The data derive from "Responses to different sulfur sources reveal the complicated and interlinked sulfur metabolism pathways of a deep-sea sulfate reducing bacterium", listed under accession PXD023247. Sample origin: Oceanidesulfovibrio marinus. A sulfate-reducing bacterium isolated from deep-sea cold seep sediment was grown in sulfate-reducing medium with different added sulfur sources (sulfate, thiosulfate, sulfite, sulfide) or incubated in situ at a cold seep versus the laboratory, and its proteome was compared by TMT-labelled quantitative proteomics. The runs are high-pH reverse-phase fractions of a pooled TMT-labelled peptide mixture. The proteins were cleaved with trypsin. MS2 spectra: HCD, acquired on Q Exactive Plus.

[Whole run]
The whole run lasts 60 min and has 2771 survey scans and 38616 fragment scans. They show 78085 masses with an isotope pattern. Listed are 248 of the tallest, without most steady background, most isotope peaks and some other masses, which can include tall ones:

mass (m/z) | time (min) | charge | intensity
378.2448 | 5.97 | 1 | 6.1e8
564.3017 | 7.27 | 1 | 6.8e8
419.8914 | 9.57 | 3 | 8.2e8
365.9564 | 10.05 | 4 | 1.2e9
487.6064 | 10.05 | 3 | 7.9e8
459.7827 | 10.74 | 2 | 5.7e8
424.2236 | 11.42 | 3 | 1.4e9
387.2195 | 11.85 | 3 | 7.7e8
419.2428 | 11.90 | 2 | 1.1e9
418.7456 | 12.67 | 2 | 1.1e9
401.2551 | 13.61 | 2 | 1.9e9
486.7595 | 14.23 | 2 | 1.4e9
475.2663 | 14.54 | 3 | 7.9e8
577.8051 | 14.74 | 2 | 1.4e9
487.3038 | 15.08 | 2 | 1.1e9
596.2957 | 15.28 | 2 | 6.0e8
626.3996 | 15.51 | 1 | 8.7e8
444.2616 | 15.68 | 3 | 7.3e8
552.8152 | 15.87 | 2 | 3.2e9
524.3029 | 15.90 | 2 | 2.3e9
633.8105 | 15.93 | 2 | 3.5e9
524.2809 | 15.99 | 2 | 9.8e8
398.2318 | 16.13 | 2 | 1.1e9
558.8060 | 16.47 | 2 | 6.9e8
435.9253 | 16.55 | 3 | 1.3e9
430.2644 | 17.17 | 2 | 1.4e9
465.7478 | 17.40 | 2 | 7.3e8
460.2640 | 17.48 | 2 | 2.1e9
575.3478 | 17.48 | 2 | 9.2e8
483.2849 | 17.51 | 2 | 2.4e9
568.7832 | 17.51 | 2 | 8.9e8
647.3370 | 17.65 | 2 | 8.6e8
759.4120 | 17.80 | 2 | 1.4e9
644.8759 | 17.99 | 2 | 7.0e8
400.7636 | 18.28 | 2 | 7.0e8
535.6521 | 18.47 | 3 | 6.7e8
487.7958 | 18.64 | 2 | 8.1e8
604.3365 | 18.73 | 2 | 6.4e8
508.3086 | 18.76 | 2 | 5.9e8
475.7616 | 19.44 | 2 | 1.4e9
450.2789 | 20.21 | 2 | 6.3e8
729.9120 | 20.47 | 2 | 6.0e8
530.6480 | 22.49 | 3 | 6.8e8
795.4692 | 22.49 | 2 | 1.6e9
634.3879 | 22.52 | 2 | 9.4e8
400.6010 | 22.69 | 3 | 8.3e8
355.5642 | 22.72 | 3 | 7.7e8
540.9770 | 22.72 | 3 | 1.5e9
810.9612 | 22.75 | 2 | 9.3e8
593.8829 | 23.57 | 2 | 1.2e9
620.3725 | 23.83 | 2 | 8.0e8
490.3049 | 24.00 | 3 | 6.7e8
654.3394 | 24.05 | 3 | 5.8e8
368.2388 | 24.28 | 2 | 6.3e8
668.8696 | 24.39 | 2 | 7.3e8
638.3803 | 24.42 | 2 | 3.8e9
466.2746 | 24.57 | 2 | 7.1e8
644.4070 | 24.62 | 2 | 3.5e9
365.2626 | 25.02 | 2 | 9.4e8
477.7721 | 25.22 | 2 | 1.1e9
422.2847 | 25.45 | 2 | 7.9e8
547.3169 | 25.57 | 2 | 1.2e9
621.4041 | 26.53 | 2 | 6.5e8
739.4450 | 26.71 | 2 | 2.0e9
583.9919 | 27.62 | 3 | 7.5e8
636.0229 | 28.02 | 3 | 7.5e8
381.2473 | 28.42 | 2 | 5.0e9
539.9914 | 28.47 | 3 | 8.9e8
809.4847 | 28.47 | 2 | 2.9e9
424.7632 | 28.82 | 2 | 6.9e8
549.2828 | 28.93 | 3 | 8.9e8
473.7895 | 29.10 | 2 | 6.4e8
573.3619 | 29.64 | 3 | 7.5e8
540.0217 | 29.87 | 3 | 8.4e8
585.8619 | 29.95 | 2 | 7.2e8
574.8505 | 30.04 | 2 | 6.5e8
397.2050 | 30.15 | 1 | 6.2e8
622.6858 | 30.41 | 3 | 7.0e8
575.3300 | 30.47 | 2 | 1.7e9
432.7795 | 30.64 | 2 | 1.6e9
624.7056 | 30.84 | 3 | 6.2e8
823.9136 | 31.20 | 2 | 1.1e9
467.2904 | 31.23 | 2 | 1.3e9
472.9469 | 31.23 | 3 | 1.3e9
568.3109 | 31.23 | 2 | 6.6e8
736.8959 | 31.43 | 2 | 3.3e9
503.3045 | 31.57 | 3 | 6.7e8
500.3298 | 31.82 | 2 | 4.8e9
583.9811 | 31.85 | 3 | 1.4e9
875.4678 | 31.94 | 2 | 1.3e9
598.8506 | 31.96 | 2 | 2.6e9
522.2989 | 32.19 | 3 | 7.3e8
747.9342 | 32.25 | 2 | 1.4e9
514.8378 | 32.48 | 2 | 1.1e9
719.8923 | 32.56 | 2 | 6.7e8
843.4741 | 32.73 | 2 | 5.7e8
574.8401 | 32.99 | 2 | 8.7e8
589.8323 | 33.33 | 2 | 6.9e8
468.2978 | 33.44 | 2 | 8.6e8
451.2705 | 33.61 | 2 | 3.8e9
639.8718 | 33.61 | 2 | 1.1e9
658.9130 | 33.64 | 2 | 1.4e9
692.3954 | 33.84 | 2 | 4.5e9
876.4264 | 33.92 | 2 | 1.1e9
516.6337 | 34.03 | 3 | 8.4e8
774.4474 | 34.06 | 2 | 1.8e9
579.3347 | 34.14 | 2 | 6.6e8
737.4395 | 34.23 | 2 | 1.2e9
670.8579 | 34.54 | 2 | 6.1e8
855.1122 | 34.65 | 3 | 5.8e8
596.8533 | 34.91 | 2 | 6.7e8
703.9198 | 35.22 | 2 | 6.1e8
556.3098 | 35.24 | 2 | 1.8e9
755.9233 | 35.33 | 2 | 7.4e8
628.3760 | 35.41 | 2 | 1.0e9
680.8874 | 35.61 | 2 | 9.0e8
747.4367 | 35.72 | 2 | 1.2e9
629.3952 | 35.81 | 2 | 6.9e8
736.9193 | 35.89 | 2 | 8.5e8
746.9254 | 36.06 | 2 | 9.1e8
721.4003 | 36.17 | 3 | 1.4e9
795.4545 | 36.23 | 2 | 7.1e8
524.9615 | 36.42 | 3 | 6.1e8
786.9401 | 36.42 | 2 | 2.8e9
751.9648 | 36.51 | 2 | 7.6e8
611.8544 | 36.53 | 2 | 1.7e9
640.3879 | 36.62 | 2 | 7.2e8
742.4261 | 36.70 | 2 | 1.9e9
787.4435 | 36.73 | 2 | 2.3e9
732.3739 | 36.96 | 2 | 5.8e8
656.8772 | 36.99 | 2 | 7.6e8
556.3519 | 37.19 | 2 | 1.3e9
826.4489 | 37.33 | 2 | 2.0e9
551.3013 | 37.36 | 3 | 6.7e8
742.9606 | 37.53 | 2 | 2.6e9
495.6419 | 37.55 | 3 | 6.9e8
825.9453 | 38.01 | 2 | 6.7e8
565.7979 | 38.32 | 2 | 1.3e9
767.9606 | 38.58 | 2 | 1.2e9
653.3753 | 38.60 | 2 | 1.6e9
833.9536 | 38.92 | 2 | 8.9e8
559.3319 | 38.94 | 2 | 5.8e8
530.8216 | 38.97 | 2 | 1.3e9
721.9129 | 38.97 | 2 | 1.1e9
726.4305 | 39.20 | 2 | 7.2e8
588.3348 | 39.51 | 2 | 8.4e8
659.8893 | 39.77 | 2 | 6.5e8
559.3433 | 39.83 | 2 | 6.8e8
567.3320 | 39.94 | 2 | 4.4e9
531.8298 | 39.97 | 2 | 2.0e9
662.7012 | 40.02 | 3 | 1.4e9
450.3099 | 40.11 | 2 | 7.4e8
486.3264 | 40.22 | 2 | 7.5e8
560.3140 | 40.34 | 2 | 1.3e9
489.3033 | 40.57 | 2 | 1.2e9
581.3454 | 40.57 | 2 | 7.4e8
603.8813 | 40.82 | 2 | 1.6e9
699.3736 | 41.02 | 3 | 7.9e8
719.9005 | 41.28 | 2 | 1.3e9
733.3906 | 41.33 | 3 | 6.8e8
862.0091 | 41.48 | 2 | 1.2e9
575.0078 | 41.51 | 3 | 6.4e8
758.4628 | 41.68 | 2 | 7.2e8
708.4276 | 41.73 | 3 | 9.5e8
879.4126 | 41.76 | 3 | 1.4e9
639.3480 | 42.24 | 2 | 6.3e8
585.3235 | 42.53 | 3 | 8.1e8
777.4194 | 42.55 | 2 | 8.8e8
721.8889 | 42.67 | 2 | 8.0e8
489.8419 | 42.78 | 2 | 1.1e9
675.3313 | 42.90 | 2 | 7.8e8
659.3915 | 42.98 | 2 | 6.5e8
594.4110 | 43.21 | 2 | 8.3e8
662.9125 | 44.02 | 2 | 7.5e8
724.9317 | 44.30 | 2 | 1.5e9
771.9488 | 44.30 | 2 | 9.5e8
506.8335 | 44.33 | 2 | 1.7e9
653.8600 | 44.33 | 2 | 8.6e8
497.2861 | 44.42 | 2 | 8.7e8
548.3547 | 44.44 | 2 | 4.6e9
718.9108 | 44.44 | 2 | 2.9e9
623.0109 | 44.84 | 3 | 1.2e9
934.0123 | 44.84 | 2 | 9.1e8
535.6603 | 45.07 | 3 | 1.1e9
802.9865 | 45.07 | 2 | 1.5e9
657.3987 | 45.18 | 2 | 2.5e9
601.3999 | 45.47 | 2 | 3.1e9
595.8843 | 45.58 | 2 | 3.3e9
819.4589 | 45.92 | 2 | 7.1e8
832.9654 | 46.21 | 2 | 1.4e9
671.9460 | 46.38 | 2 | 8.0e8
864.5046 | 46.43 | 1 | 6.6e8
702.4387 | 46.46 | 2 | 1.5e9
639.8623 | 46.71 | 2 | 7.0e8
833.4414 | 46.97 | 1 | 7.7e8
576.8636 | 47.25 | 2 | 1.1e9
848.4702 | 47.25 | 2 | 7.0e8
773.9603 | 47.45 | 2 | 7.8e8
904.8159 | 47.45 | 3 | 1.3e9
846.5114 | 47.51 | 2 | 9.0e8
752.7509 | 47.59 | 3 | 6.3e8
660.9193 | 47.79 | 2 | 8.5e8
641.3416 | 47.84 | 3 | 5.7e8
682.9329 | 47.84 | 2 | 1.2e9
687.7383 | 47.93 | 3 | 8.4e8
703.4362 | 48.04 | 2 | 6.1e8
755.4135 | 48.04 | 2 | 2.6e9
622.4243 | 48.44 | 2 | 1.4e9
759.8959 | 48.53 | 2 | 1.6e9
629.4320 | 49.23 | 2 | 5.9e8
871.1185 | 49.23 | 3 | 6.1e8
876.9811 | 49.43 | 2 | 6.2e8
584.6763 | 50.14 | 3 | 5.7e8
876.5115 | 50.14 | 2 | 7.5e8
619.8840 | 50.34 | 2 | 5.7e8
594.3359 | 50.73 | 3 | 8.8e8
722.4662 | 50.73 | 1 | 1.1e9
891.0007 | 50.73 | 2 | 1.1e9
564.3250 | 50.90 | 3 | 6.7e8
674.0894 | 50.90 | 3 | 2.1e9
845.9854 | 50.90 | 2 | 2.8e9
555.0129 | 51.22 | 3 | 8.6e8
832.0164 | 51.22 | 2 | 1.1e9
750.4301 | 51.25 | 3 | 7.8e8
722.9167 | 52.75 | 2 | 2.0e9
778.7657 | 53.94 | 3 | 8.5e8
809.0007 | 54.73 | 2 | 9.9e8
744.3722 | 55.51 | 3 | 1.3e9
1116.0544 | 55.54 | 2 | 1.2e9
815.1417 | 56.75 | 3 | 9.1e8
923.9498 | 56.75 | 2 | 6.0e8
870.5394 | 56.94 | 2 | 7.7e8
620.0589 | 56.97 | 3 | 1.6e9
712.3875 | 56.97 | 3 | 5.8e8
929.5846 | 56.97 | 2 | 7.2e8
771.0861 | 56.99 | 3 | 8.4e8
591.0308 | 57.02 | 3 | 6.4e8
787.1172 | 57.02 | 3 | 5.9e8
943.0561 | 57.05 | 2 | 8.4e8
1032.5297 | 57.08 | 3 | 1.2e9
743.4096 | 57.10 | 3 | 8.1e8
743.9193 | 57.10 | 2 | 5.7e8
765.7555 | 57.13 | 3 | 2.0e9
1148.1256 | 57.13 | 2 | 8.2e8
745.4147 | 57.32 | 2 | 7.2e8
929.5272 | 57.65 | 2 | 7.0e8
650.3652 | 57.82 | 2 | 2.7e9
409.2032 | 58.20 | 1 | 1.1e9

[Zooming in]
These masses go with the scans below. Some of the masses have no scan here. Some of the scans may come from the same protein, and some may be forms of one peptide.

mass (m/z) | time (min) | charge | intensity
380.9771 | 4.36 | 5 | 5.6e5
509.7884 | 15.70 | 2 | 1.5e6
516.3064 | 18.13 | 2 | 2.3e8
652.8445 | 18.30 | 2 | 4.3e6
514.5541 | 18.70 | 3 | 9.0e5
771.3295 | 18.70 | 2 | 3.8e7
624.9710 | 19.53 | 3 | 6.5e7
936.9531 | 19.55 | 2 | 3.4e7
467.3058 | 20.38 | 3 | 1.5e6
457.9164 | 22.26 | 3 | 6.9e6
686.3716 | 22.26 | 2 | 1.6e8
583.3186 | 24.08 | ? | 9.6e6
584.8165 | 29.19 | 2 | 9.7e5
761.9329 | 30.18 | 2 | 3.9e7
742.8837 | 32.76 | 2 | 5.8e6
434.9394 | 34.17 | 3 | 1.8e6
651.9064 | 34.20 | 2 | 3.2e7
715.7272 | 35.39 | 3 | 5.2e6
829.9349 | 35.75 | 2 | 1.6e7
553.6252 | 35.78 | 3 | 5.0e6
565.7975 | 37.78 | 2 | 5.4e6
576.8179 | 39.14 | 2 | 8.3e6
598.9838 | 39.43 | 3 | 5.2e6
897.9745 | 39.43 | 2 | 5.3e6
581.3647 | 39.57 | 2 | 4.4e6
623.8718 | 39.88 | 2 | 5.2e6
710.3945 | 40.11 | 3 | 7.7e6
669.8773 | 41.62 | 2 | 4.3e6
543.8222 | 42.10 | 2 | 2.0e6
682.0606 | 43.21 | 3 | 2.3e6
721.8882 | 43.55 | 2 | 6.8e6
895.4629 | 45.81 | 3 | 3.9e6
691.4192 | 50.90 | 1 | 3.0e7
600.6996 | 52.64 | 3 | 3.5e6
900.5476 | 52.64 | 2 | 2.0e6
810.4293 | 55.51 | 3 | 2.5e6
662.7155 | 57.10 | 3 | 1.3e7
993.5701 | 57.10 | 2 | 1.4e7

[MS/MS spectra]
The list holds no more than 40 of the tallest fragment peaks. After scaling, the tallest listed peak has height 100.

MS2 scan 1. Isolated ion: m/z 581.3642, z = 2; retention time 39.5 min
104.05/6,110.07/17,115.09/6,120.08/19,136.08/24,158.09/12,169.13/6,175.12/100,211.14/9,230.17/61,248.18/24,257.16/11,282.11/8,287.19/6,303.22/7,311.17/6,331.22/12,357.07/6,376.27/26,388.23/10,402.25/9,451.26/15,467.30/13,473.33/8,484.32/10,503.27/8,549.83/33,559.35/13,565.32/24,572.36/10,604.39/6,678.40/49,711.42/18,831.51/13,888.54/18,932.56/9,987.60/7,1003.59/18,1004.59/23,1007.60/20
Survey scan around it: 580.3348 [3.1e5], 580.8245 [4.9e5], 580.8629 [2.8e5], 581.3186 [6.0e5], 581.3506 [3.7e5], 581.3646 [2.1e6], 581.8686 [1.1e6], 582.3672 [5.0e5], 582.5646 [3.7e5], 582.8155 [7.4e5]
Fragment assignments: {"175.12": "y1", "484.32": "y4", "831.51": "y7", "331.22": "b1", "402.25": "b2", "565.32": "b3", "678.40": "b4", "888.54": "b6", "987.60": "b7", "158.09": "y1-NH3", "257.16": "y2-NH3", "467.30": "y4-NH3", "303.22": "a1", "572.36": "p-H2O++", "211.14": "int LP", "136.08": "Y immonium", "230.17": "whole tag"}
Proposed sequence: (+229.16)-TAYLPLVR, 99%

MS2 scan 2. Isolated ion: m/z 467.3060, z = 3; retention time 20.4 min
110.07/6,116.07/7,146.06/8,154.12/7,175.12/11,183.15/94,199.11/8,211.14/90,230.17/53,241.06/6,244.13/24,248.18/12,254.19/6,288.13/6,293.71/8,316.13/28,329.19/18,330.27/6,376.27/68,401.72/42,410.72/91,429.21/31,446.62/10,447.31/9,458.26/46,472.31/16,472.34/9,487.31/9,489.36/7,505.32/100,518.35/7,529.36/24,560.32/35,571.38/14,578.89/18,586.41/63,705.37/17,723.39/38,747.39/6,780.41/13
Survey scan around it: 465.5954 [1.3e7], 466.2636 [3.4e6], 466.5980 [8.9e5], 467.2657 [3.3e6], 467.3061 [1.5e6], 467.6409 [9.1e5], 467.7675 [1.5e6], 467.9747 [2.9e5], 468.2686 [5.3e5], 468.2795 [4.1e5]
Fragment assignments: {"376.27": "y1", "489.36": "y2", "586.41": "y3", "293.71": "y3++", "472.34": "y4++", "529.36": "y5++", "578.89": "y6++", "244.13": "b3", "571.38": "int VNK(+229.16)", "230.17": "whole tag"}
Proposed sequence: SGVVNK(+229.16)PLK(+229.16), 99%

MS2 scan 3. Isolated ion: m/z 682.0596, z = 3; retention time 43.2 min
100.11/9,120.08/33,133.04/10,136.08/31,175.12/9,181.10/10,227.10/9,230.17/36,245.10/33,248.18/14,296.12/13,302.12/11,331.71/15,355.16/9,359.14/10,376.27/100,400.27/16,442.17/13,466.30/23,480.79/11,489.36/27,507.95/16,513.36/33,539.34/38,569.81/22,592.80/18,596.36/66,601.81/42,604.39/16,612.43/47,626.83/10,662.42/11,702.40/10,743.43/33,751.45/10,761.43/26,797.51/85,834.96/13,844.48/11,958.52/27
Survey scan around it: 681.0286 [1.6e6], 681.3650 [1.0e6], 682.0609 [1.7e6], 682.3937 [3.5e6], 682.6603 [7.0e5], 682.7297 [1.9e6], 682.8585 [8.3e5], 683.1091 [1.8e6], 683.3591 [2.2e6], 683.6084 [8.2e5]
Fragment assignments: no assignments
Proposed sequence: not identified

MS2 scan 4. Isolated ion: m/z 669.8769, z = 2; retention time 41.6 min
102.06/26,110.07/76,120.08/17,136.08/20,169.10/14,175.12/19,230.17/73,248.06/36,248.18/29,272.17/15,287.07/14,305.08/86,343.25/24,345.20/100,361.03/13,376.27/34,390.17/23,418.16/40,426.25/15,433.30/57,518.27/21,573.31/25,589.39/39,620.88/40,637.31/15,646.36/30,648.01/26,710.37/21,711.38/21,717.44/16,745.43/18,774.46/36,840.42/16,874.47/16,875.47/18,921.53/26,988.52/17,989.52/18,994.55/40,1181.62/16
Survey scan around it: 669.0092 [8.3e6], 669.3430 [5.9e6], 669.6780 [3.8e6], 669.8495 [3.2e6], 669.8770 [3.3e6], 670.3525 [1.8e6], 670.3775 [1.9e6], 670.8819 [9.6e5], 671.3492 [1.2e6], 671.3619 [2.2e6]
Fragment assignments: no assignments
Proposed sequence: none found

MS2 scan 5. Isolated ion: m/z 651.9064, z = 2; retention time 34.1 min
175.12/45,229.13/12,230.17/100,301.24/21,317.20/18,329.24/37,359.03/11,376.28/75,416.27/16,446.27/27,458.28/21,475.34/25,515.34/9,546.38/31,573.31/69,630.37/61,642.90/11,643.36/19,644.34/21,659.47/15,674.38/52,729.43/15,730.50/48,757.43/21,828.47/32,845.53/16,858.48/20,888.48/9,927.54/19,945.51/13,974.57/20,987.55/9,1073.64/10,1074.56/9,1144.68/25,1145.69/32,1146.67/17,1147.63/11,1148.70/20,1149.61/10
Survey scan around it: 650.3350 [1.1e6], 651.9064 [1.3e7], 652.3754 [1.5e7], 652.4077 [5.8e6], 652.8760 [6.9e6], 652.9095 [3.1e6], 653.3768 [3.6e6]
Fragment assignments: {"376.28": "y1", "475.34": "y2", "546.38": "y3", "659.47": "y4", "730.50": "y5", "845.53": "y6", "974.57": "y7", "329.24": "b1", "458.28": "b2", "573.31": "b3", "644.34": "b4", "757.43": "b5", "828.47": "b6", "927.54": "b7", "301.24": "a1", "642.90": "p-H2O++", "230.17": "whole tag"}
Proposed sequence: (+229.16)-VEDALAVK(+229.16), 99%
Probable second peptide in the scan: (+229.16)-SVVDVESLAR (2+), giving y1 175.12, b2 416.27, y4 446.27, b3 515.34, b4 630.37, y6 674.38, b5 729.43, b6 858.48, y8 888.48, b7 945.51, y9 987.55

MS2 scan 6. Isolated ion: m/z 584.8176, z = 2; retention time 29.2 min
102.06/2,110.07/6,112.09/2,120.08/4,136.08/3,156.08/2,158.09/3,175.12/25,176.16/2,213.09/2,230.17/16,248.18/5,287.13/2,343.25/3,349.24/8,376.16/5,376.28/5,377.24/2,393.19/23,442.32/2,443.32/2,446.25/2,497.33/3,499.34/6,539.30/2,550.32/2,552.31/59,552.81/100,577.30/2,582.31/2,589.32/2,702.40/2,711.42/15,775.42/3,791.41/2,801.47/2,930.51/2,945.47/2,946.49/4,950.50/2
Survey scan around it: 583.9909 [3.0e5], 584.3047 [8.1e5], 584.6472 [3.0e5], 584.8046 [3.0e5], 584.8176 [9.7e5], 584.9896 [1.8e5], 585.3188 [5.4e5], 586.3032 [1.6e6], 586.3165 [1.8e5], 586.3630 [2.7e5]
Fragment assignments: {"175.12": "y1", "377.24": "b1", "158.09": "y1-NH3", "287.13": "y2-NH3", "589.32": "b3-CH4SO", "702.40": "b4-CH4SO", "801.47": "b5-CH4SO", "930.51": "b6-CH4SO", "349.24": "a1", "552.81": "p-CH4SO++", "102.06": "E immonium", "112.09": "R-NH3 immonium", "120.08": "F immonium", "230.17": "whole tag"}
Proposed sequence: (+229.16)-FM(+15.99)EIVER, 90%

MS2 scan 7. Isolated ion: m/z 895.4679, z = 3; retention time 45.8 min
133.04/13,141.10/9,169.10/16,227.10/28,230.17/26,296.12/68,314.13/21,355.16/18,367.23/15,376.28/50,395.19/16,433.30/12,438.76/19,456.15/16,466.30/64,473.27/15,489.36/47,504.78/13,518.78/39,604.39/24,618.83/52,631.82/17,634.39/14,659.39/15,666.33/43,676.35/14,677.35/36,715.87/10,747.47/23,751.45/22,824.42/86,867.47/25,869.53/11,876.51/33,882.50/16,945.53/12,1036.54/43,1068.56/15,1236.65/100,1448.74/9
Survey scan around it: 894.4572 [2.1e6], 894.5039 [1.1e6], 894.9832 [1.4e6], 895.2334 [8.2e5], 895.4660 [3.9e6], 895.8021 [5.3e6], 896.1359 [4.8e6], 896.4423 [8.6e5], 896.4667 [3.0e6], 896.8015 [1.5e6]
Fragment assignments: {"376.28": "y1", "489.36": "y2", "604.39": "y3", "751.45": "y4", "882.50": "y5", "1068.56": "y7", "1236.65": "y9", "618.83": "y9++", "367.23": "b1", "466.30": "b2", "634.39": "b4", "747.47": "b5", "876.51": "b6", "438.76": "b6++", "1036.54": "b7", "518.78": "b7++", "631.82": "b9++", "1448.74": "b11", "666.33": "b10-H2O++", "715.87": "b11-H2O++", "141.10": "int PA-CO", "169.10": "int PA", "227.10": "int PE", "296.12": "int PES-H2O", "314.13": "int PES", "355.16": "int PAGE", "133.04": "C(cam) immonium", "230.17": "whole tag"}
Proposed sequence: (+229.16)-HVPAIEC(+57.02)PESVPAGEMFDIK(+229.16), 75%

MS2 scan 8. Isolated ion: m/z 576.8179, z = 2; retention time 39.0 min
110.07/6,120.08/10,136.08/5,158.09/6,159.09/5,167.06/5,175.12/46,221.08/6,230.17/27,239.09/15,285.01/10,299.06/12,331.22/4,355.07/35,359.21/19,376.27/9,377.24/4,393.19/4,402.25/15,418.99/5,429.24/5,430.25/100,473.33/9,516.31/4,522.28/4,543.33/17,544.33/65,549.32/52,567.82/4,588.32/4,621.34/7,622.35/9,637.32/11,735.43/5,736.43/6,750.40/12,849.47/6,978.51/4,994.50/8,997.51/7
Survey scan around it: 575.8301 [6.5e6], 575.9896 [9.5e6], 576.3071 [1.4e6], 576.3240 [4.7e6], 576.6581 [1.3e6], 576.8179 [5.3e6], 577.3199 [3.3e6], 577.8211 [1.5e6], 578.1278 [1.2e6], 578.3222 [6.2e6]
Fragment assignments: {"175.12": "y1", "516.31": "y4", "377.24": "b1", "637.32": "b3", "750.40": "b4", "849.47": "b5", "978.51": "b6", "158.09": "y1-NH3", "120.08": "F immonium", "230.17": "whole tag"}
Proposed sequence: (+229.16)-FMEIVER, 98%

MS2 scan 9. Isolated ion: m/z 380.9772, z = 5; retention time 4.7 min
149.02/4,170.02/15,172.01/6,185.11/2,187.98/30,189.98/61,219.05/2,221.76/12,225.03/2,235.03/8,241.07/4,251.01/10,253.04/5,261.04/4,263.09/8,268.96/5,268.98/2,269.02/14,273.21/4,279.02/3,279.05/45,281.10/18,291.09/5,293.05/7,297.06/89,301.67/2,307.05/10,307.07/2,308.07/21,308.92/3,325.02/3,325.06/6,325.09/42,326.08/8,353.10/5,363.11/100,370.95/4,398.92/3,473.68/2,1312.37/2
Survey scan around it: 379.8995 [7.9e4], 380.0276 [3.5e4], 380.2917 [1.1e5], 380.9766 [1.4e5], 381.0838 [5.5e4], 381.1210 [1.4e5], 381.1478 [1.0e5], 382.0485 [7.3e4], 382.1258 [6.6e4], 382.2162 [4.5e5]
Fragment assignments: no assignments
Proposed sequence: unknown

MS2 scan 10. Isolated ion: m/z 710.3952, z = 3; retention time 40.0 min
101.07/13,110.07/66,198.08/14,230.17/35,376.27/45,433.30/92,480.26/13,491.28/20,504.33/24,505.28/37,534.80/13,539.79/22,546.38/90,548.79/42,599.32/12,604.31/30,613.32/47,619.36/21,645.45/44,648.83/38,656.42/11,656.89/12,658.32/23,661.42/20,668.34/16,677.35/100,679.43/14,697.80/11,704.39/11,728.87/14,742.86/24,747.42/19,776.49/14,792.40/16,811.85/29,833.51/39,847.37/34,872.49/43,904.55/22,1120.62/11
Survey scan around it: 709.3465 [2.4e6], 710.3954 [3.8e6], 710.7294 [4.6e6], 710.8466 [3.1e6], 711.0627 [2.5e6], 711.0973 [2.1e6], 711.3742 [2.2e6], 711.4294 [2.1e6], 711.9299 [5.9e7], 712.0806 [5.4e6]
Fragment assignments: {"376.27": "y1", "433.30": "y2", "546.38": "y3", "645.45": "y4", "776.49": "y5", "833.51": "y6", "904.55": "y7", "1120.62": "y9", "656.42": "b4", "872.49": "b6", "505.28": "b7++", "548.79": "b8++", "613.32": "b9++", "648.83": "b10++", "677.35": "b11++", "742.86": "b12++", "792.40": "b13++", "728.87": "y12-NH3++", "539.79": "b8-H2O++", "604.31": "b9-H2O++", "668.34": "b11-H2O++", "704.39": "p-H2O+++", "110.07": "H immonium", "230.17": "whole tag"}
Proposed sequence: (+229.16)-LALETDHSEAGMVLGK(+229.16), 99%

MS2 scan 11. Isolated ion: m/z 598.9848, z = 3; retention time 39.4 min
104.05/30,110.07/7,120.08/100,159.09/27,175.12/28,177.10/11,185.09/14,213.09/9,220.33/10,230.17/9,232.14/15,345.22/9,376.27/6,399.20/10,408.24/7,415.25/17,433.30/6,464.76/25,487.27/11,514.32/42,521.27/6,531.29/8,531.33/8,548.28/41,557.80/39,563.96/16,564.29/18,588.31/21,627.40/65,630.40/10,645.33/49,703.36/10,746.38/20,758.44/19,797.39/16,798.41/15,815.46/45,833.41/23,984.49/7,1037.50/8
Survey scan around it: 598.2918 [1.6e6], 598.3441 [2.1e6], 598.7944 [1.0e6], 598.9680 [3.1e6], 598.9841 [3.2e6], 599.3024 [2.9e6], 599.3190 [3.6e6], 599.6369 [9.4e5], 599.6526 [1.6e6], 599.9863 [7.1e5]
Fragment assignments: {"175.12": "y1", "345.22": "y3", "531.29": "y5", "588.31": "y6", "645.33": "y7", "746.38": "y8", "833.41": "y9", "1037.50": "y11", "415.25": "b2", "514.32": "b3", "627.40": "b4", "758.44": "b5", "815.46": "b6", "104.05": "M immonium", "120.08": "F immonium", "230.17": "whole tag"}
Proposed sequence: (+229.16)-NAVLMGFSTGGGEVAR, 99%

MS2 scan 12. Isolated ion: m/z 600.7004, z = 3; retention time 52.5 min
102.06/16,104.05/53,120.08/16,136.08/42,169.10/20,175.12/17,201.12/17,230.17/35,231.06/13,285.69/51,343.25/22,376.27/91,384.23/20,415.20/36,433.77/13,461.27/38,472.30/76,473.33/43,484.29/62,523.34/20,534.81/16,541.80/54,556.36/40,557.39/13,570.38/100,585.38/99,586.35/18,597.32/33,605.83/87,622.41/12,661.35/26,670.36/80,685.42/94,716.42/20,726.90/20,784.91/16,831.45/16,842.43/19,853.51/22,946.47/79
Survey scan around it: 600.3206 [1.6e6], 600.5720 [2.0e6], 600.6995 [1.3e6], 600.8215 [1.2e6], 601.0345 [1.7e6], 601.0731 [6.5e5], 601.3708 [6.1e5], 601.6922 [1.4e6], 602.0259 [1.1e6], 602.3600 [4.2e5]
Fragment assignments: {"376.27": "y1", "473.33": "y2", "570.38": "y3", "285.69": "y3++", "586.35": "b3", "685.42": "b4", "853.51": "b6", "136.08": "Y immonium", "230.17": "whole tag"}
Proposed sequence: (+229.16)-GWIVPAYTLPPK(+229.16), 99%

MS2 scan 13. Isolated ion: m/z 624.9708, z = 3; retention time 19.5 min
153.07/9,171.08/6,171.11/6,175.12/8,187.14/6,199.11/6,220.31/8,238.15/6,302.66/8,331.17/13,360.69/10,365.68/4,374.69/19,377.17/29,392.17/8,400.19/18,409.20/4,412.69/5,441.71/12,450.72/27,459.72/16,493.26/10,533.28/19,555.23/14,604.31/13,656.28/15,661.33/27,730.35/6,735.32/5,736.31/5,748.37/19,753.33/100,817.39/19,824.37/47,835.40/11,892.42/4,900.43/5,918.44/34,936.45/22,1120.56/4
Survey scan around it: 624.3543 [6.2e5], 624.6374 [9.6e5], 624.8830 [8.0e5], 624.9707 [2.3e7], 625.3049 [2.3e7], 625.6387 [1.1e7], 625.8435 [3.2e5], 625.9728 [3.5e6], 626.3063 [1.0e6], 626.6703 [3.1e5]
Fragment assignments: {"175.12": "y1", "392.17": "y3", "555.23": "y4", "656.28": "y5", "753.33": "y6", "377.17": "y6++", "824.37": "y7", "412.69": "y7++", "533.28": "b3", "604.31": "b4", "661.33": "b5", "748.37": "b6", "835.40": "b7", "936.45": "b8", "1120.56": "b10", "735.32": "y6-H2O", "736.31": "y6-NH3", "730.35": "b6-H2O", "817.39": "b7-H2O", "918.44": "b8-H2O", "171.11": "int PT-CO", "199.11": "int PT"}
Proposed sequence: (+229.16)-TSDAGSSTIAPTYGC(+57.02)R, 99%

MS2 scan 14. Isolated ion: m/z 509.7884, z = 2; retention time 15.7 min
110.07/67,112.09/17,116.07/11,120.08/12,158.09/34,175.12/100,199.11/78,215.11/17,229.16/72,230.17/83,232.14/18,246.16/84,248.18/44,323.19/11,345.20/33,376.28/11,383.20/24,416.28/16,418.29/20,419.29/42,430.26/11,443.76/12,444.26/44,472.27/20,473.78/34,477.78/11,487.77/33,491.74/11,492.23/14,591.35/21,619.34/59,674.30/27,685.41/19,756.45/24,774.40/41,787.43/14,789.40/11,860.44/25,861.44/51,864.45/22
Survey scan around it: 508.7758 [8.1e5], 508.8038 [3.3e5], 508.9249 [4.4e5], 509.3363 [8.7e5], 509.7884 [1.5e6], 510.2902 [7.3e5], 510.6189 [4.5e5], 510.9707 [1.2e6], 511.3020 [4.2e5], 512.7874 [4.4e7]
Fragment assignments: {"175.12": "y1", "232.14": "y2", "472.27": "b4", "619.34": "b5", "787.43": "b7", "158.09": "y1-NH3", "215.11": "y2-NH3", "383.20": "y4-NH3", "591.35": "a5", "112.09": "R-NH3 immonium", "120.08": "F immonium", "230.17": "whole tag"}
Proposed sequence: (+229.16)-GGAGFPAGR, 98%

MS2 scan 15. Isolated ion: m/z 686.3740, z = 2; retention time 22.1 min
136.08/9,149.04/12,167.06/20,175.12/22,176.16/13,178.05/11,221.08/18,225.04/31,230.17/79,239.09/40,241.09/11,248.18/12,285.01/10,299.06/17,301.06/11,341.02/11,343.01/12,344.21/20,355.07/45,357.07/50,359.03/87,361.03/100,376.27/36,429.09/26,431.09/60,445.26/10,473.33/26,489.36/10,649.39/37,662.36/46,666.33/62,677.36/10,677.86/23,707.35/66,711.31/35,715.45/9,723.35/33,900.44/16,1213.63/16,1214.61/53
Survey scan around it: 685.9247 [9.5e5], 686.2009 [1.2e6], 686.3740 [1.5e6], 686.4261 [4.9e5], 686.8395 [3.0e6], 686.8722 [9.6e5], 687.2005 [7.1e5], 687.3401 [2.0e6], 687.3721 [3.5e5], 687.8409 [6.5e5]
Fragment assignments: {"376.27": "y1", "489.36": "y2", "649.39": "y3", "344.21": "b1", "445.26": "b2", "723.35": "b4", "677.36": "p-H2O++", "677.86": "p-NH3++", "136.08": "Y immonium", "230.17": "whole tag"}
Proposed sequence: (+229.16)-NTYDC(+57.02)IK(+229.16), 99%

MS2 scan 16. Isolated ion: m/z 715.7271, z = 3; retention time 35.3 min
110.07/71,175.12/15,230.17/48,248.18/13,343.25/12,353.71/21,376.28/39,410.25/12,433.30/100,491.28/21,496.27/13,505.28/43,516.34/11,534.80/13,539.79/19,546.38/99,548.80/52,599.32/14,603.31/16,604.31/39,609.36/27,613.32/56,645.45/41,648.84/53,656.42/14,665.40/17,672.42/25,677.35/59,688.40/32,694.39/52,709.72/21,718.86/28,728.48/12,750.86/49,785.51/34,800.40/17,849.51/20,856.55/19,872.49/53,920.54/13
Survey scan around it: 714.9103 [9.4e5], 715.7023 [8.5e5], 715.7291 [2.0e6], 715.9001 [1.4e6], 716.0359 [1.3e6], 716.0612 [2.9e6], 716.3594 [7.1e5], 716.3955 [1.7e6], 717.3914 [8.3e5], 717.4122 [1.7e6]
Relative to scan 10, the neutral mass is about 16.00 Da heavier. The peaks in common include scan 10's b8++, b9++, b10++, b11++, y1, y2, y3 and y4. Moved by the same mass, divided by the ion's charge: scan 10's b12++ to 750.86, b13++ to 800.40, y6 to 849.51, y7 to 920.54.
Fragment assignments: {"376.28": "y1", "433.30": "y2", "546.38": "y3", "645.45": "y4", "849.51": "y6", "920.54": "y7", "343.25": "b1", "656.42": "b4", "872.49": "b6", "505.28": "b7++", "548.80": "b8++", "613.32": "b9++", "648.84": "b10++", "677.35": "b11++", "750.86": "b12++", "800.40": "b13++", "728.48": "y5-CH4SO", "785.51": "y6-CH4SO", "856.55": "y7-CH4SO", "496.27": "b7-H2O++", "539.79": "b8-H2O++", "604.31": "b9-H2O++", "694.39": "p-CH4SO+++", "709.72": "p-H2O+++", "110.07": "H immonium", "230.17": "whole tag"}
Proposed sequence: (+229.16)-LALETDHSEAGM(+15.99)VLGK(+229.16), 99%

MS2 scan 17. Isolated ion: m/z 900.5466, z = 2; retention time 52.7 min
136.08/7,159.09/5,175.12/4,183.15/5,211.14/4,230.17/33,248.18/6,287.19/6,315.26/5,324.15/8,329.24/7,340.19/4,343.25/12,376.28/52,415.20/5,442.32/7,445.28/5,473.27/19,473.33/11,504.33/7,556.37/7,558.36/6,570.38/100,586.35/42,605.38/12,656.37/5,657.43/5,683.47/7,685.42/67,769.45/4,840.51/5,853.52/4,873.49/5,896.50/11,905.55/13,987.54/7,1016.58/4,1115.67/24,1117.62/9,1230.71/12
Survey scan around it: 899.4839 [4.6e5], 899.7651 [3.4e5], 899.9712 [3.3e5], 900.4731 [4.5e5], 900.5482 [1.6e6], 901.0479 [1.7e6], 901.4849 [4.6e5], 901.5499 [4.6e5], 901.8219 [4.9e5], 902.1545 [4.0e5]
Same neutral mass as scan 12, at another charge and at about the same time. Recurring here: that scan's b3, b4, b6, y1, y2 and y3.
Fragment assignments: {"376.28": "y1", "473.33": "y2", "570.38": "y3", "683.47": "y4", "1115.67": "y8", "287.19": "b1", "473.27": "b2", "586.35": "b3", "685.42": "b4", "853.52": "b6", "1016.58": "b7", "1117.62": "b8", "1230.71": "b9", "445.28": "a2", "558.36": "a3", "657.43": "a4", "183.15": "int LP-CO", "211.14": "int LP", "136.08": "Y immonium", "159.09": "W immonium", "230.17": "whole tag"}
Proposed sequence: (+229.16)-GWIVPAYTLPPK(+229.16), 99%

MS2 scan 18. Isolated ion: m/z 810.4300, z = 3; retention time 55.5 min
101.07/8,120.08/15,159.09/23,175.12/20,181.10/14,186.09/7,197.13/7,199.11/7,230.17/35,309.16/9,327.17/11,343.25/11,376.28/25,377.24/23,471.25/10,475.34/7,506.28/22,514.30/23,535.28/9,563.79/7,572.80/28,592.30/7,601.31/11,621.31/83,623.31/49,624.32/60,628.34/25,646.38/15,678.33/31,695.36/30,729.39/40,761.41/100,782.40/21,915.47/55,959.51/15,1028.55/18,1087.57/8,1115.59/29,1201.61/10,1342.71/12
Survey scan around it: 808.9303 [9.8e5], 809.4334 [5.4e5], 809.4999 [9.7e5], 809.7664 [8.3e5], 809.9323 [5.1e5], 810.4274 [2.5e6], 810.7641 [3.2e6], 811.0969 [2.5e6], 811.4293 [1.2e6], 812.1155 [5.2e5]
Fragment assignments: {"175.12": "y1", "514.30": "y4", "628.34": "y5", "729.39": "y6", "915.47": "y7", "1028.55": "y8", "1115.59": "y9", "1342.71": "y12", "343.25": "b1", "646.38": "b4", "761.41": "b5", "959.51": "b7", "1087.57": "b8", "1201.61": "b10", "181.10": "int PT-H2O", "186.09": "int QG", "199.11": "int PT", "309.16": "int PTQ-H2O", "327.17": "int PTQ", "101.07": "Q immonium", "159.09": "W immonium", "230.17": "whole tag"}
Proposed sequence: (+229.16)-IMTADPTQGGLSLWTNPLER, 99%

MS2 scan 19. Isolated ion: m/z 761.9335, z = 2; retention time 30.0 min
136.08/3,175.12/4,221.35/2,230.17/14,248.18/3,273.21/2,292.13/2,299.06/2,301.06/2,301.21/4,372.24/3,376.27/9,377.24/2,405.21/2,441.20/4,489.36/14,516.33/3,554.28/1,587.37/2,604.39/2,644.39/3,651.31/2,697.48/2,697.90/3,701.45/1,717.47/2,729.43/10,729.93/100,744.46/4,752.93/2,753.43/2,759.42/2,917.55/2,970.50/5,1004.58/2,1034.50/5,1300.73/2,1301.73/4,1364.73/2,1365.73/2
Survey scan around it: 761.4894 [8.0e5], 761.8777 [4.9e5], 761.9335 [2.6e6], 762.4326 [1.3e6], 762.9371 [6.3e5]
Fragment assignments: {"376.27": "y1", "489.36": "y2", "604.39": "y3", "717.47": "y4", "917.55": "y6", "1004.58": "y7", "301.21": "b1", "372.24": "b2", "1034.50": "b8", "970.50": "b8-CH4SO", "273.21": "a1", "729.93": "p-CH4SO++", "752.93": "p-H2O++", "230.17": "whole tag", "753.43": "p-H2O++ M+1"}
Proposed sequence: (+229.16)-AAM(+15.99)SAEIDLK(+229.16), 99%

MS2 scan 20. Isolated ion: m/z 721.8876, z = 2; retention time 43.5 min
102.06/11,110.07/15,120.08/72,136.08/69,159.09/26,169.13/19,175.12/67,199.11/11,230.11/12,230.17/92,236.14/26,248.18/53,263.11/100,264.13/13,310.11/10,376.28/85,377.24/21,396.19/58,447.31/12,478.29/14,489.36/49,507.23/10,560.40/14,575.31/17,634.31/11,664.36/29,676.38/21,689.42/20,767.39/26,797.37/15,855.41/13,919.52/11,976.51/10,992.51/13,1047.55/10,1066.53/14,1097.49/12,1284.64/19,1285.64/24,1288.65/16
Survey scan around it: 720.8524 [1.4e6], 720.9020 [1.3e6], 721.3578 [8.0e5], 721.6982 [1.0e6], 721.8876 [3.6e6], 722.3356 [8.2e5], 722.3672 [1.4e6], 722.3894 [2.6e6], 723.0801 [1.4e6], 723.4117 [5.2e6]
Fragment assignments: {"175.12": "y1", "767.39": "y6", "1066.53": "y9", "377.24": "b1", "676.38": "b4", "992.51": "b7", "120.08": "F immonium", "136.08": "Y immonium", "230.17": "whole tag"}
Proposed sequence: (+229.16)-FAIDC(+57.02)VGYIR, 90%

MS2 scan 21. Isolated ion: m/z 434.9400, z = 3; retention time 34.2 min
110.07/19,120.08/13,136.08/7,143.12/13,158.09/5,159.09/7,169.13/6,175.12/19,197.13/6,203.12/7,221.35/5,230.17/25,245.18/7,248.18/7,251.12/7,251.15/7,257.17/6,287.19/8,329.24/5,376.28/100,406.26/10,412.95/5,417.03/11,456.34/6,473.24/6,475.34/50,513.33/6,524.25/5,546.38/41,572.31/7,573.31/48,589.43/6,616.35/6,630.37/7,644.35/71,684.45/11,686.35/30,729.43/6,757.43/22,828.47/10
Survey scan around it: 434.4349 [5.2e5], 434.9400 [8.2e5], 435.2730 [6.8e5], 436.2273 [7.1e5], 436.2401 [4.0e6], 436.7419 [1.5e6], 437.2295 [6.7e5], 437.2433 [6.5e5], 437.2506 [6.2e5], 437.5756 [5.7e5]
The same neutral mass as scan 5, in a different charge state and at about the same time. The peaks in common include that scan's b1, b3, b4, b5, b6, y1, y2 and y3.
Fragment assignments: {"376.28": "y1", "475.34": "y2", "546.38": "y3", "329.24": "b1", "573.31": "b3", "644.35": "b4", "757.43": "b5", "828.47": "b6", "616.35": "a4", "729.43": "a5", "230.17": "whole tag"}
Proposed sequence: (+229.16)-VEDALAVK(+229.16), 99%

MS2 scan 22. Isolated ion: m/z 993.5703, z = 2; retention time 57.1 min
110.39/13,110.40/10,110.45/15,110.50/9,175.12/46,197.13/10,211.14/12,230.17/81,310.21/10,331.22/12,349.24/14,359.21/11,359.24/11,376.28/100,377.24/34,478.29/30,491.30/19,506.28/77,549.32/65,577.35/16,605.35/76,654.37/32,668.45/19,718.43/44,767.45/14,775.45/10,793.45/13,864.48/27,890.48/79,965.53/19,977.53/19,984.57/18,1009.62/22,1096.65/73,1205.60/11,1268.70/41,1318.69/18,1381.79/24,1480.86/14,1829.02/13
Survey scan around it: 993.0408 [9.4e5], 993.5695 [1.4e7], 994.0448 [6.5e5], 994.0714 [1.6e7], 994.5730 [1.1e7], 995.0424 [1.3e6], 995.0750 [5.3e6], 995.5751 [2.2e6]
Fragment assignments: {"175.12": "y1", "359.24": "y3", "668.45": "y6", "1009.62": "y9", "1096.65": "y10", "1268.70": "y12", "1381.79": "y13", "1480.86": "y14", "377.24": "b1", "506.28": "b2", "605.35": "b3", "718.43": "b4", "775.45": "b5", "890.48": "b6", "1205.60": "b9", "1318.69": "b10", "349.24": "a1", "478.29": "a2", "577.35": "a3", "984.57": "p-H2O++", "197.13": "int PV", "211.14": "int LP", "310.21": "int LPV", "230.17": "whole tag"}
Proposed sequence: (+229.16)-FEVIGDSPMLPVIALR, 99%

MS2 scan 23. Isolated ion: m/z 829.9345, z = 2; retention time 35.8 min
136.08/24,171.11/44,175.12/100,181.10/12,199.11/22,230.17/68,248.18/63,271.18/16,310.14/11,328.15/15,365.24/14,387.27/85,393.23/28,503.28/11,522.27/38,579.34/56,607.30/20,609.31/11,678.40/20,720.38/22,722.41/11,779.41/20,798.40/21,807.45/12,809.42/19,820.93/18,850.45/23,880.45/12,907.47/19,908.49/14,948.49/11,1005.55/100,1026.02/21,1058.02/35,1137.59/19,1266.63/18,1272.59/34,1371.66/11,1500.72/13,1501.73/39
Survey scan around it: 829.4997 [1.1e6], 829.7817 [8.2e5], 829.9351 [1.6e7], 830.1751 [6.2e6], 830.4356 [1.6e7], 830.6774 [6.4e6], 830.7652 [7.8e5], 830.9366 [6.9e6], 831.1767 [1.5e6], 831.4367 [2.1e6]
Fragment assignments: {"175.12": "y1", "387.27": "y3", "809.42": "y7", "880.45": "y8", "1137.59": "y11", "1266.63": "y12", "393.23": "b1", "522.27": "b2", "609.31": "b3", "779.41": "b5", "850.45": "b6", "907.47": "b7", "1272.59": "b10", "1371.66": "b11", "271.18": "y2-NH3", "365.24": "a1", "820.93": "p-H2O++", "171.11": "int GL", "136.08": "Y immonium", "230.17": "whole tag"}
Proposed sequence: (+229.16)-YESGLAGYSDVIR, 99%

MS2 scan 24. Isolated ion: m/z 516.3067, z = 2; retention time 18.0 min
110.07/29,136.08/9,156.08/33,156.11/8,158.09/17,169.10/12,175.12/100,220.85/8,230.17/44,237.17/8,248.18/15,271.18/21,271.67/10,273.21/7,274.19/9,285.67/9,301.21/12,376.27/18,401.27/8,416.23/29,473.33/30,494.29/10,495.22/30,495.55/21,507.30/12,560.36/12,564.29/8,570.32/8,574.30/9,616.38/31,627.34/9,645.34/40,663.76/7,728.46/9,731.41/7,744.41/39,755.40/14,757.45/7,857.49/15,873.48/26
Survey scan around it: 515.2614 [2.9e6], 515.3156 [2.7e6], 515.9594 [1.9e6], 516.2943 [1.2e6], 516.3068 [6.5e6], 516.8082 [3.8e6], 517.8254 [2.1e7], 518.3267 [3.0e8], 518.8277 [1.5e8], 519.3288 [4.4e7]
Fragment assignments: {"175.12": "y1", "616.38": "y6", "731.41": "y7", "301.21": "b1", "416.23": "b2", "574.30": "b4", "645.34": "b5", "744.41": "b6", "857.49": "b7", "158.09": "y1-NH3", "271.18": "y2-NH3", "271.67": "y5-NH3++", "273.21": "a1", "507.30": "p-H2O++", "230.17": "whole tag"}
Proposed sequence: (+229.16)-ADGTAVLR, 99%

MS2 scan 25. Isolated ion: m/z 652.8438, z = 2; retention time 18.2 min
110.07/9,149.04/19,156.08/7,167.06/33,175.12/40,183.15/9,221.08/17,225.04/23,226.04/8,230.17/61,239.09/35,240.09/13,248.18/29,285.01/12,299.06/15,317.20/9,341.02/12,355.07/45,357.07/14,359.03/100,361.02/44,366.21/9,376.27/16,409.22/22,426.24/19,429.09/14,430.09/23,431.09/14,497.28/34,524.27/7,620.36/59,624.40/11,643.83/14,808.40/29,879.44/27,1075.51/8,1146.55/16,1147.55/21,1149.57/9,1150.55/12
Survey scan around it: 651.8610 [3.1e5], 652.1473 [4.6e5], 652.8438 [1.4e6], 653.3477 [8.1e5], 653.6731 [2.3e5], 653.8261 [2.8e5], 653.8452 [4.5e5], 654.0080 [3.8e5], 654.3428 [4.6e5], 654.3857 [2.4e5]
Fragment assignments: {"175.12": "y1", "426.24": "y4", "497.28": "y5", "317.20": "b1", "808.40": "b6", "879.44": "b7", "409.22": "y4-NH3", "643.83": "p-H2O++", "230.17": "whole tag"}
Proposed sequence: (+229.16)-SGTGFEAPPGR, 90%

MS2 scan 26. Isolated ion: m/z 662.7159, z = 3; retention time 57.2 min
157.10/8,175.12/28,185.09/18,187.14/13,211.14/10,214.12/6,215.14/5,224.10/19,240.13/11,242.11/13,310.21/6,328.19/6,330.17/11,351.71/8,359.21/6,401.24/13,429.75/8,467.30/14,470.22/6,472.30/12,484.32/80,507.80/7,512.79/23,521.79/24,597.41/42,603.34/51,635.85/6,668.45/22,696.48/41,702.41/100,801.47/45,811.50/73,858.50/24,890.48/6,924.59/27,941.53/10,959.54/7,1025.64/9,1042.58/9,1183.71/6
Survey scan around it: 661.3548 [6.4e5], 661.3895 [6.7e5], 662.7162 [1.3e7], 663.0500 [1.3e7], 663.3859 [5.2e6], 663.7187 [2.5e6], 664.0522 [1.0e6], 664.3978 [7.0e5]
Same neutral mass as scan 22, at another charge and at about the same time. Recurring here: scan 22's b6, y1 and y6.
Fragment assignments: {"175.12": "y1", "668.45": "y6", "890.48": "b6"}
Proposed sequence: (+229.16)-FEVIGDSPMLPVIALR, 60%

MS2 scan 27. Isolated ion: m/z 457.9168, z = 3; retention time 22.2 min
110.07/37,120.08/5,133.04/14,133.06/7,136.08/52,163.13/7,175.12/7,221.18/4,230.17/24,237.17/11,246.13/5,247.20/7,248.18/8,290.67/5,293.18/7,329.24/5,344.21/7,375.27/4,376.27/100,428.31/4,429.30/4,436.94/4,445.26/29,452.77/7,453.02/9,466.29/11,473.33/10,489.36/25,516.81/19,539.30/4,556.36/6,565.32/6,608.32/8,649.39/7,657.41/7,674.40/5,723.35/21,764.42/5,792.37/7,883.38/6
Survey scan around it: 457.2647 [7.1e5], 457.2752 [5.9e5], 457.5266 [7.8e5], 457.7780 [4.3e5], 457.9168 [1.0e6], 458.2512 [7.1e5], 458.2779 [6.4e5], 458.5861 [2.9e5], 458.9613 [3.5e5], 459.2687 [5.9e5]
The same neutral mass as scan 15, in a different charge state and at about the same time. Shared peaks include scan 15's b1, b2, b4, y1, y2 and y3.
Fragment assignments: {"376.27": "y1", "489.36": "y2", "649.39": "y3", "764.42": "y4", "344.21": "b1", "445.26": "b2", "608.32": "b3", "723.35": "b4", "883.38": "b5", "133.04": "C(cam) immonium", "136.08": "Y immonium", "230.17": "whole tag"}
Proposed sequence: (+229.16)-NTYDC(+57.02)IK(+229.16), 99%

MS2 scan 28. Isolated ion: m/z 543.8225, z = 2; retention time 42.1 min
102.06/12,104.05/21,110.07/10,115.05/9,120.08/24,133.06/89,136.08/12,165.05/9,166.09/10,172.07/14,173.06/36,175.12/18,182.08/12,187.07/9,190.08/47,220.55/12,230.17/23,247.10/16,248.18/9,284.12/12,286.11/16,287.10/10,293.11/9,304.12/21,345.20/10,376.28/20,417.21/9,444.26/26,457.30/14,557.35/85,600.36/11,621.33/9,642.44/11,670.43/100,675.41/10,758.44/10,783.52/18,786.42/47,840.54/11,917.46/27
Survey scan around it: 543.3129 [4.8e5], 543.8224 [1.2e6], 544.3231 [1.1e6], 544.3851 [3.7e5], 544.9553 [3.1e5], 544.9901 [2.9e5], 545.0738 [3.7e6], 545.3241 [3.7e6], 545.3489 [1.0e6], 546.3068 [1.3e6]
Fragment assignments: {"133.06": "y1", "190.08": "y2", "247.10": "y3", "304.12": "y4", "417.21": "y5", "345.20": "b1", "444.26": "b2", "557.35": "b3", "670.43": "b4", "783.52": "b5", "840.54": "b6", "115.05": "y1-H2O", "172.07": "y2-H2O", "173.06": "y2-NH3", "286.11": "y4-H2O", "287.10": "y4-NH3", "230.17": "whole tag"}
Proposed sequence: (+229.16)-DVLIIGGGN, 99%

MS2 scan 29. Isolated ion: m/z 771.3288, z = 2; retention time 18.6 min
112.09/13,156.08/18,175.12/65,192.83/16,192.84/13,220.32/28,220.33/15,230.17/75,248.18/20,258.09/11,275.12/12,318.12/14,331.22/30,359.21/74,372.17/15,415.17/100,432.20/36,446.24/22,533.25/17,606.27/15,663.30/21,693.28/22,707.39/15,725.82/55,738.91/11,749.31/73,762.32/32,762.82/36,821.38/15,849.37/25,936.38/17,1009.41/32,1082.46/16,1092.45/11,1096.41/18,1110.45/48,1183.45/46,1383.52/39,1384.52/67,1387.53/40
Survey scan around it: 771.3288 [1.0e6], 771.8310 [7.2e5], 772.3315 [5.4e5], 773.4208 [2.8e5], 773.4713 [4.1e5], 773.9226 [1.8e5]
Fragment assignments: {"175.12": "y1", "432.20": "y3", "533.25": "y4", "693.28": "y5", "936.38": "y7", "1096.41": "y8", "1183.45": "y9", "359.21": "b1", "446.24": "b2", "606.27": "b3", "663.30": "b4", "849.37": "b5", "1009.41": "b6", "1110.45": "b7", "318.12": "y2-NH3", "415.17": "y3-NH3", "1092.45": "b7-H2O", "331.22": "a1", "821.38": "a5", "1082.46": "a7", "762.32": "p-H2O++", "762.82": "p-NH3++", "258.09": "int PC(+57.02)", "112.09": "R-NH3 immonium", "230.17": "whole tag"}
Proposed sequence: (+229.16)-ESC(+57.02)GWC(+57.02)TPC(+57.02)R, 99%

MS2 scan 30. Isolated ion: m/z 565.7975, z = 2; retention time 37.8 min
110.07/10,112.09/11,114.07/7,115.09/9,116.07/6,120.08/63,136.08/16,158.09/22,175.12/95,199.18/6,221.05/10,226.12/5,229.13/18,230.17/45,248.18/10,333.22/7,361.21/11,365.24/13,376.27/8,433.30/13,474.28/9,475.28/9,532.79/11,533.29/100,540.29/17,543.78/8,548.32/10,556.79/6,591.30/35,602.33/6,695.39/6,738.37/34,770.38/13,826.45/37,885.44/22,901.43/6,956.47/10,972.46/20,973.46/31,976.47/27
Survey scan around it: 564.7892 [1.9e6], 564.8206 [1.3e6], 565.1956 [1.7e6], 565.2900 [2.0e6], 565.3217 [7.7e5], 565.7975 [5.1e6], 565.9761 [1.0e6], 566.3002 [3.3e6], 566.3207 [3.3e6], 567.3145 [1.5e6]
Fragment assignments: {"175.12": "y1", "540.29": "y4", "770.38": "y6", "361.21": "b1", "591.30": "b3", "738.37": "b4", "885.44": "b5", "956.47": "b6", "158.09": "y1-NH3", "229.13": "y2-NH3", "333.22": "a1", "556.79": "p-H2O++", "112.09": "R-NH3 immonium", "120.08": "F immonium", "230.17": "whole tag"}
Proposed sequence: (+229.16)-MTEFFAR, 98%

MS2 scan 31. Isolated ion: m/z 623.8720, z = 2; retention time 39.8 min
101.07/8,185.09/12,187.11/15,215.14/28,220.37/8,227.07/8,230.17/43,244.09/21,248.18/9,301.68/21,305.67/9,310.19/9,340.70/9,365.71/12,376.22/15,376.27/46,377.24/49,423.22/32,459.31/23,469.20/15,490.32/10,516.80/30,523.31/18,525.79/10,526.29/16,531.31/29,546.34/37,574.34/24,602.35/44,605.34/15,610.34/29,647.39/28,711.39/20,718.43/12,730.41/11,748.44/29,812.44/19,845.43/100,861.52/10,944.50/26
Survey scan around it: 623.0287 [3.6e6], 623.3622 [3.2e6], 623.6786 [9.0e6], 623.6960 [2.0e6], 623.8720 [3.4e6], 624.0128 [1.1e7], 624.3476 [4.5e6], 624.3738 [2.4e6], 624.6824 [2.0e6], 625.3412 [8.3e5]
Fragment assignments: {"215.14": "y2", "377.24": "b1", "718.43": "b4", "516.80": "b7++", "230.17": "whole tag"}
Proposed sequence: (+229.16)-FELVASRPV, 90%

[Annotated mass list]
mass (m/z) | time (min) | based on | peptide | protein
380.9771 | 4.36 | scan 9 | unassigned | -
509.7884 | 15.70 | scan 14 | (+229.16)-GGAGFPAGR | NADH-quinone oxidoreductase subunit F (A0A6P1ZG62)
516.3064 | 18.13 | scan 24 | (+229.16)-ADGTAVLR | Glutamate decarboxylase (A0ABX6NG61)
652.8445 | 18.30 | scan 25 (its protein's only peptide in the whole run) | (+229.16)-SGTGFEAPPGR | Uncharacterized protein (A0ABX6NJ69) (rests on one peptide)
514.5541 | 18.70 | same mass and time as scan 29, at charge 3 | (+229.16)-ESC(+57.02)GWC(+57.02)TPC(+57.02)R | NADH-quinone oxidoreductase subunit F (A0A6P1ZG62)
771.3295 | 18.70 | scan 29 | (+229.16)-ESC(+57.02)GWC(+57.02)TPC(+57.02)R | NADH-quinone oxidoreductase subunit F (A0A6P1ZG62)
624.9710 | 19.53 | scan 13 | (+229.16)-TSDAGSSTIAPTYGC(+57.02)R | Glutamate decarboxylase (A0ABX6NG61)
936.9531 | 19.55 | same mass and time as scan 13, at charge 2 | (+229.16)-TSDAGSSTIAPTYGC(+57.02)R | Glutamate decarboxylase (A0ABX6NG61)
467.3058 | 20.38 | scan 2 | SGVVNK(+229.16)PLK(+229.16) | trkA
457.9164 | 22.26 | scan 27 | (+229.16)-NTYDC(+57.02)IK(+229.16) | Alpha/beta hydrolase (A0ABX6NHH8)
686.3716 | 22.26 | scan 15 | (+229.16)-NTYDC(+57.02)IK(+229.16) | Alpha/beta hydrolase (A0ABX6NHH8)
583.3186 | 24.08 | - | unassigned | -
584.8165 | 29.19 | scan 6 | (+229.16)-FM(+15.99)EIVER | Uncharacterized protein (A0ABX6NES0)
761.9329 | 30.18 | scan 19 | (+229.16)-AAM(+15.99)SAEIDLK(+229.16) | TolC family protein (A0A6P1ZGU8)
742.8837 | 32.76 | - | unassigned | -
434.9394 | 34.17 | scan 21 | (+229.16)-VEDALAVK(+229.16) | trkA
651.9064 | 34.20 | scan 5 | (+229.16)-VEDALAVK(+229.16) | trkA
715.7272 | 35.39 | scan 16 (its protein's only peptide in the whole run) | (+229.16)-LALETDHSEAGM(+15.99)VLGK(+229.16) | HDOD domain-containing protein (A0ABX6NGM0) (rests on one peptide)
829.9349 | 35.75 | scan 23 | (+229.16)-YESGLAGYSDVIR | TolC family protein (A0A6P1ZGU8)
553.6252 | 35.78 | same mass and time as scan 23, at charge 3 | (+229.16)-YESGLAGYSDVIR | TolC family protein (A0A6P1ZGU8)
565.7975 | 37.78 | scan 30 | (+229.16)-MTEFFAR | Uncharacterized protein (A0ABX6NES0)
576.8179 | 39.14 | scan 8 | (+229.16)-FMEIVER | Uncharacterized protein (A0ABX6NES0)
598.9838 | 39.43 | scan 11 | (+229.16)-NAVLMGFSTGGGEVAR | Alpha/beta hydrolase (A0ABX6NHH8)
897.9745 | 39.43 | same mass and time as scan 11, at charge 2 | (+229.16)-NAVLMGFSTGGGEVAR | Alpha/beta hydrolase (A0ABX6NHH8)
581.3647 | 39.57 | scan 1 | (+229.16)-TAYLPLVR | trkA
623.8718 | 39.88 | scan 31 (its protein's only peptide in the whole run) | (+229.16)-FELVASRPV | Acyltransferase 3 domain-containing protein (A0A6P1ZI71) (rests on one peptide)
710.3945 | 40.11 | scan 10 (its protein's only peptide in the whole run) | (+229.16)-LALETDHSEAGMVLGK(+229.16) | HDOD domain-containing protein (A0ABX6NGM0) (rests on one peptide)
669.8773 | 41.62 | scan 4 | unassigned | -
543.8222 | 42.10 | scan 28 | (+229.16)-DVLIIGGGN | trkA
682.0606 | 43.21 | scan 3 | unassigned | -
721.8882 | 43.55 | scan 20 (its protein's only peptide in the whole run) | (+229.16)-FAIDC(+57.02)VGYIR | C4-dicarboxylate ABC transporter permease (A0A6P1ZLT4) (rests on one peptide)
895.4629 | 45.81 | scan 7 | (+229.16)-HVPAIEC(+57.02)PESVPAGEMFDIK(+229.16) (uncertain) | -
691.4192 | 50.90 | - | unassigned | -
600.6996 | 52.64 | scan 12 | (+229.16)-GWIVPAYTLPPK(+229.16) | Glutamate decarboxylase (A0ABX6NG61)
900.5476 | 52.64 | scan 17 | (+229.16)-GWIVPAYTLPPK(+229.16) | Glutamate decarboxylase (A0ABX6NG61)
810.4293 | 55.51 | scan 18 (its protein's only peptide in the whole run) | (+229.16)-IMTADPTQGGLSLWTNPLER | Uncharacterized protein (A0ABX6NBU6) (rests on one peptide)
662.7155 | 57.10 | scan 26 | (+229.16)-FEVIGDSPMLPVIALR (uncertain) | Glutamate decarboxylase (A0ABX6NG61), if the peptide is right
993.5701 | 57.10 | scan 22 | (+229.16)-FEVIGDSPMLPVIALR | Glutamate decarboxylase (A0ABX6NG61)

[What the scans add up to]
- Scans 1, 2, 5, 21 and 28: 4 peptides of Trk system potassium uptake protein TrkA (trkA, A0A6P1ZLZ6). These scans cover residues 246-254, 346-353, 402-410 and 456-463 of its 467 residues.
- Scans 6, 8 and 30: 2 peptides of Uncharacterized protein (E8L03_09180, A0ABX6NES0). These scans cover residues 7-13 and 230-236 of its 290 residues.
- Scans 11, 15 and 27: 2 peptides of Alpha/beta hydrolase (E8L03_09060, A0ABX6NHH8). These scans cover residues 88-103 and 193-199 of its 274 residues.
- Scans 12, 13, 17, 22 and 24: 4 peptides of Glutamate decarboxylase (E8L03_10135, A0ABX6NG61). These scans cover residues 56-71, 412-427 and 447-466 of its 511 residues. Scan 26 may belong here too.
- Scans 14 and 29: 2 peptides of NADH-quinone oxidoreductase subunit F (DQK91_11055, A0A6P1ZG62). These scans cover residues 56-64 and 341-350 of its 439 residues.
- Scans 19 and 23: 2 peptides of TolC family protein (DQK91_16945, A0A6P1ZGU8). These scans cover residues 306-318 and 479-488 of its 617 residues.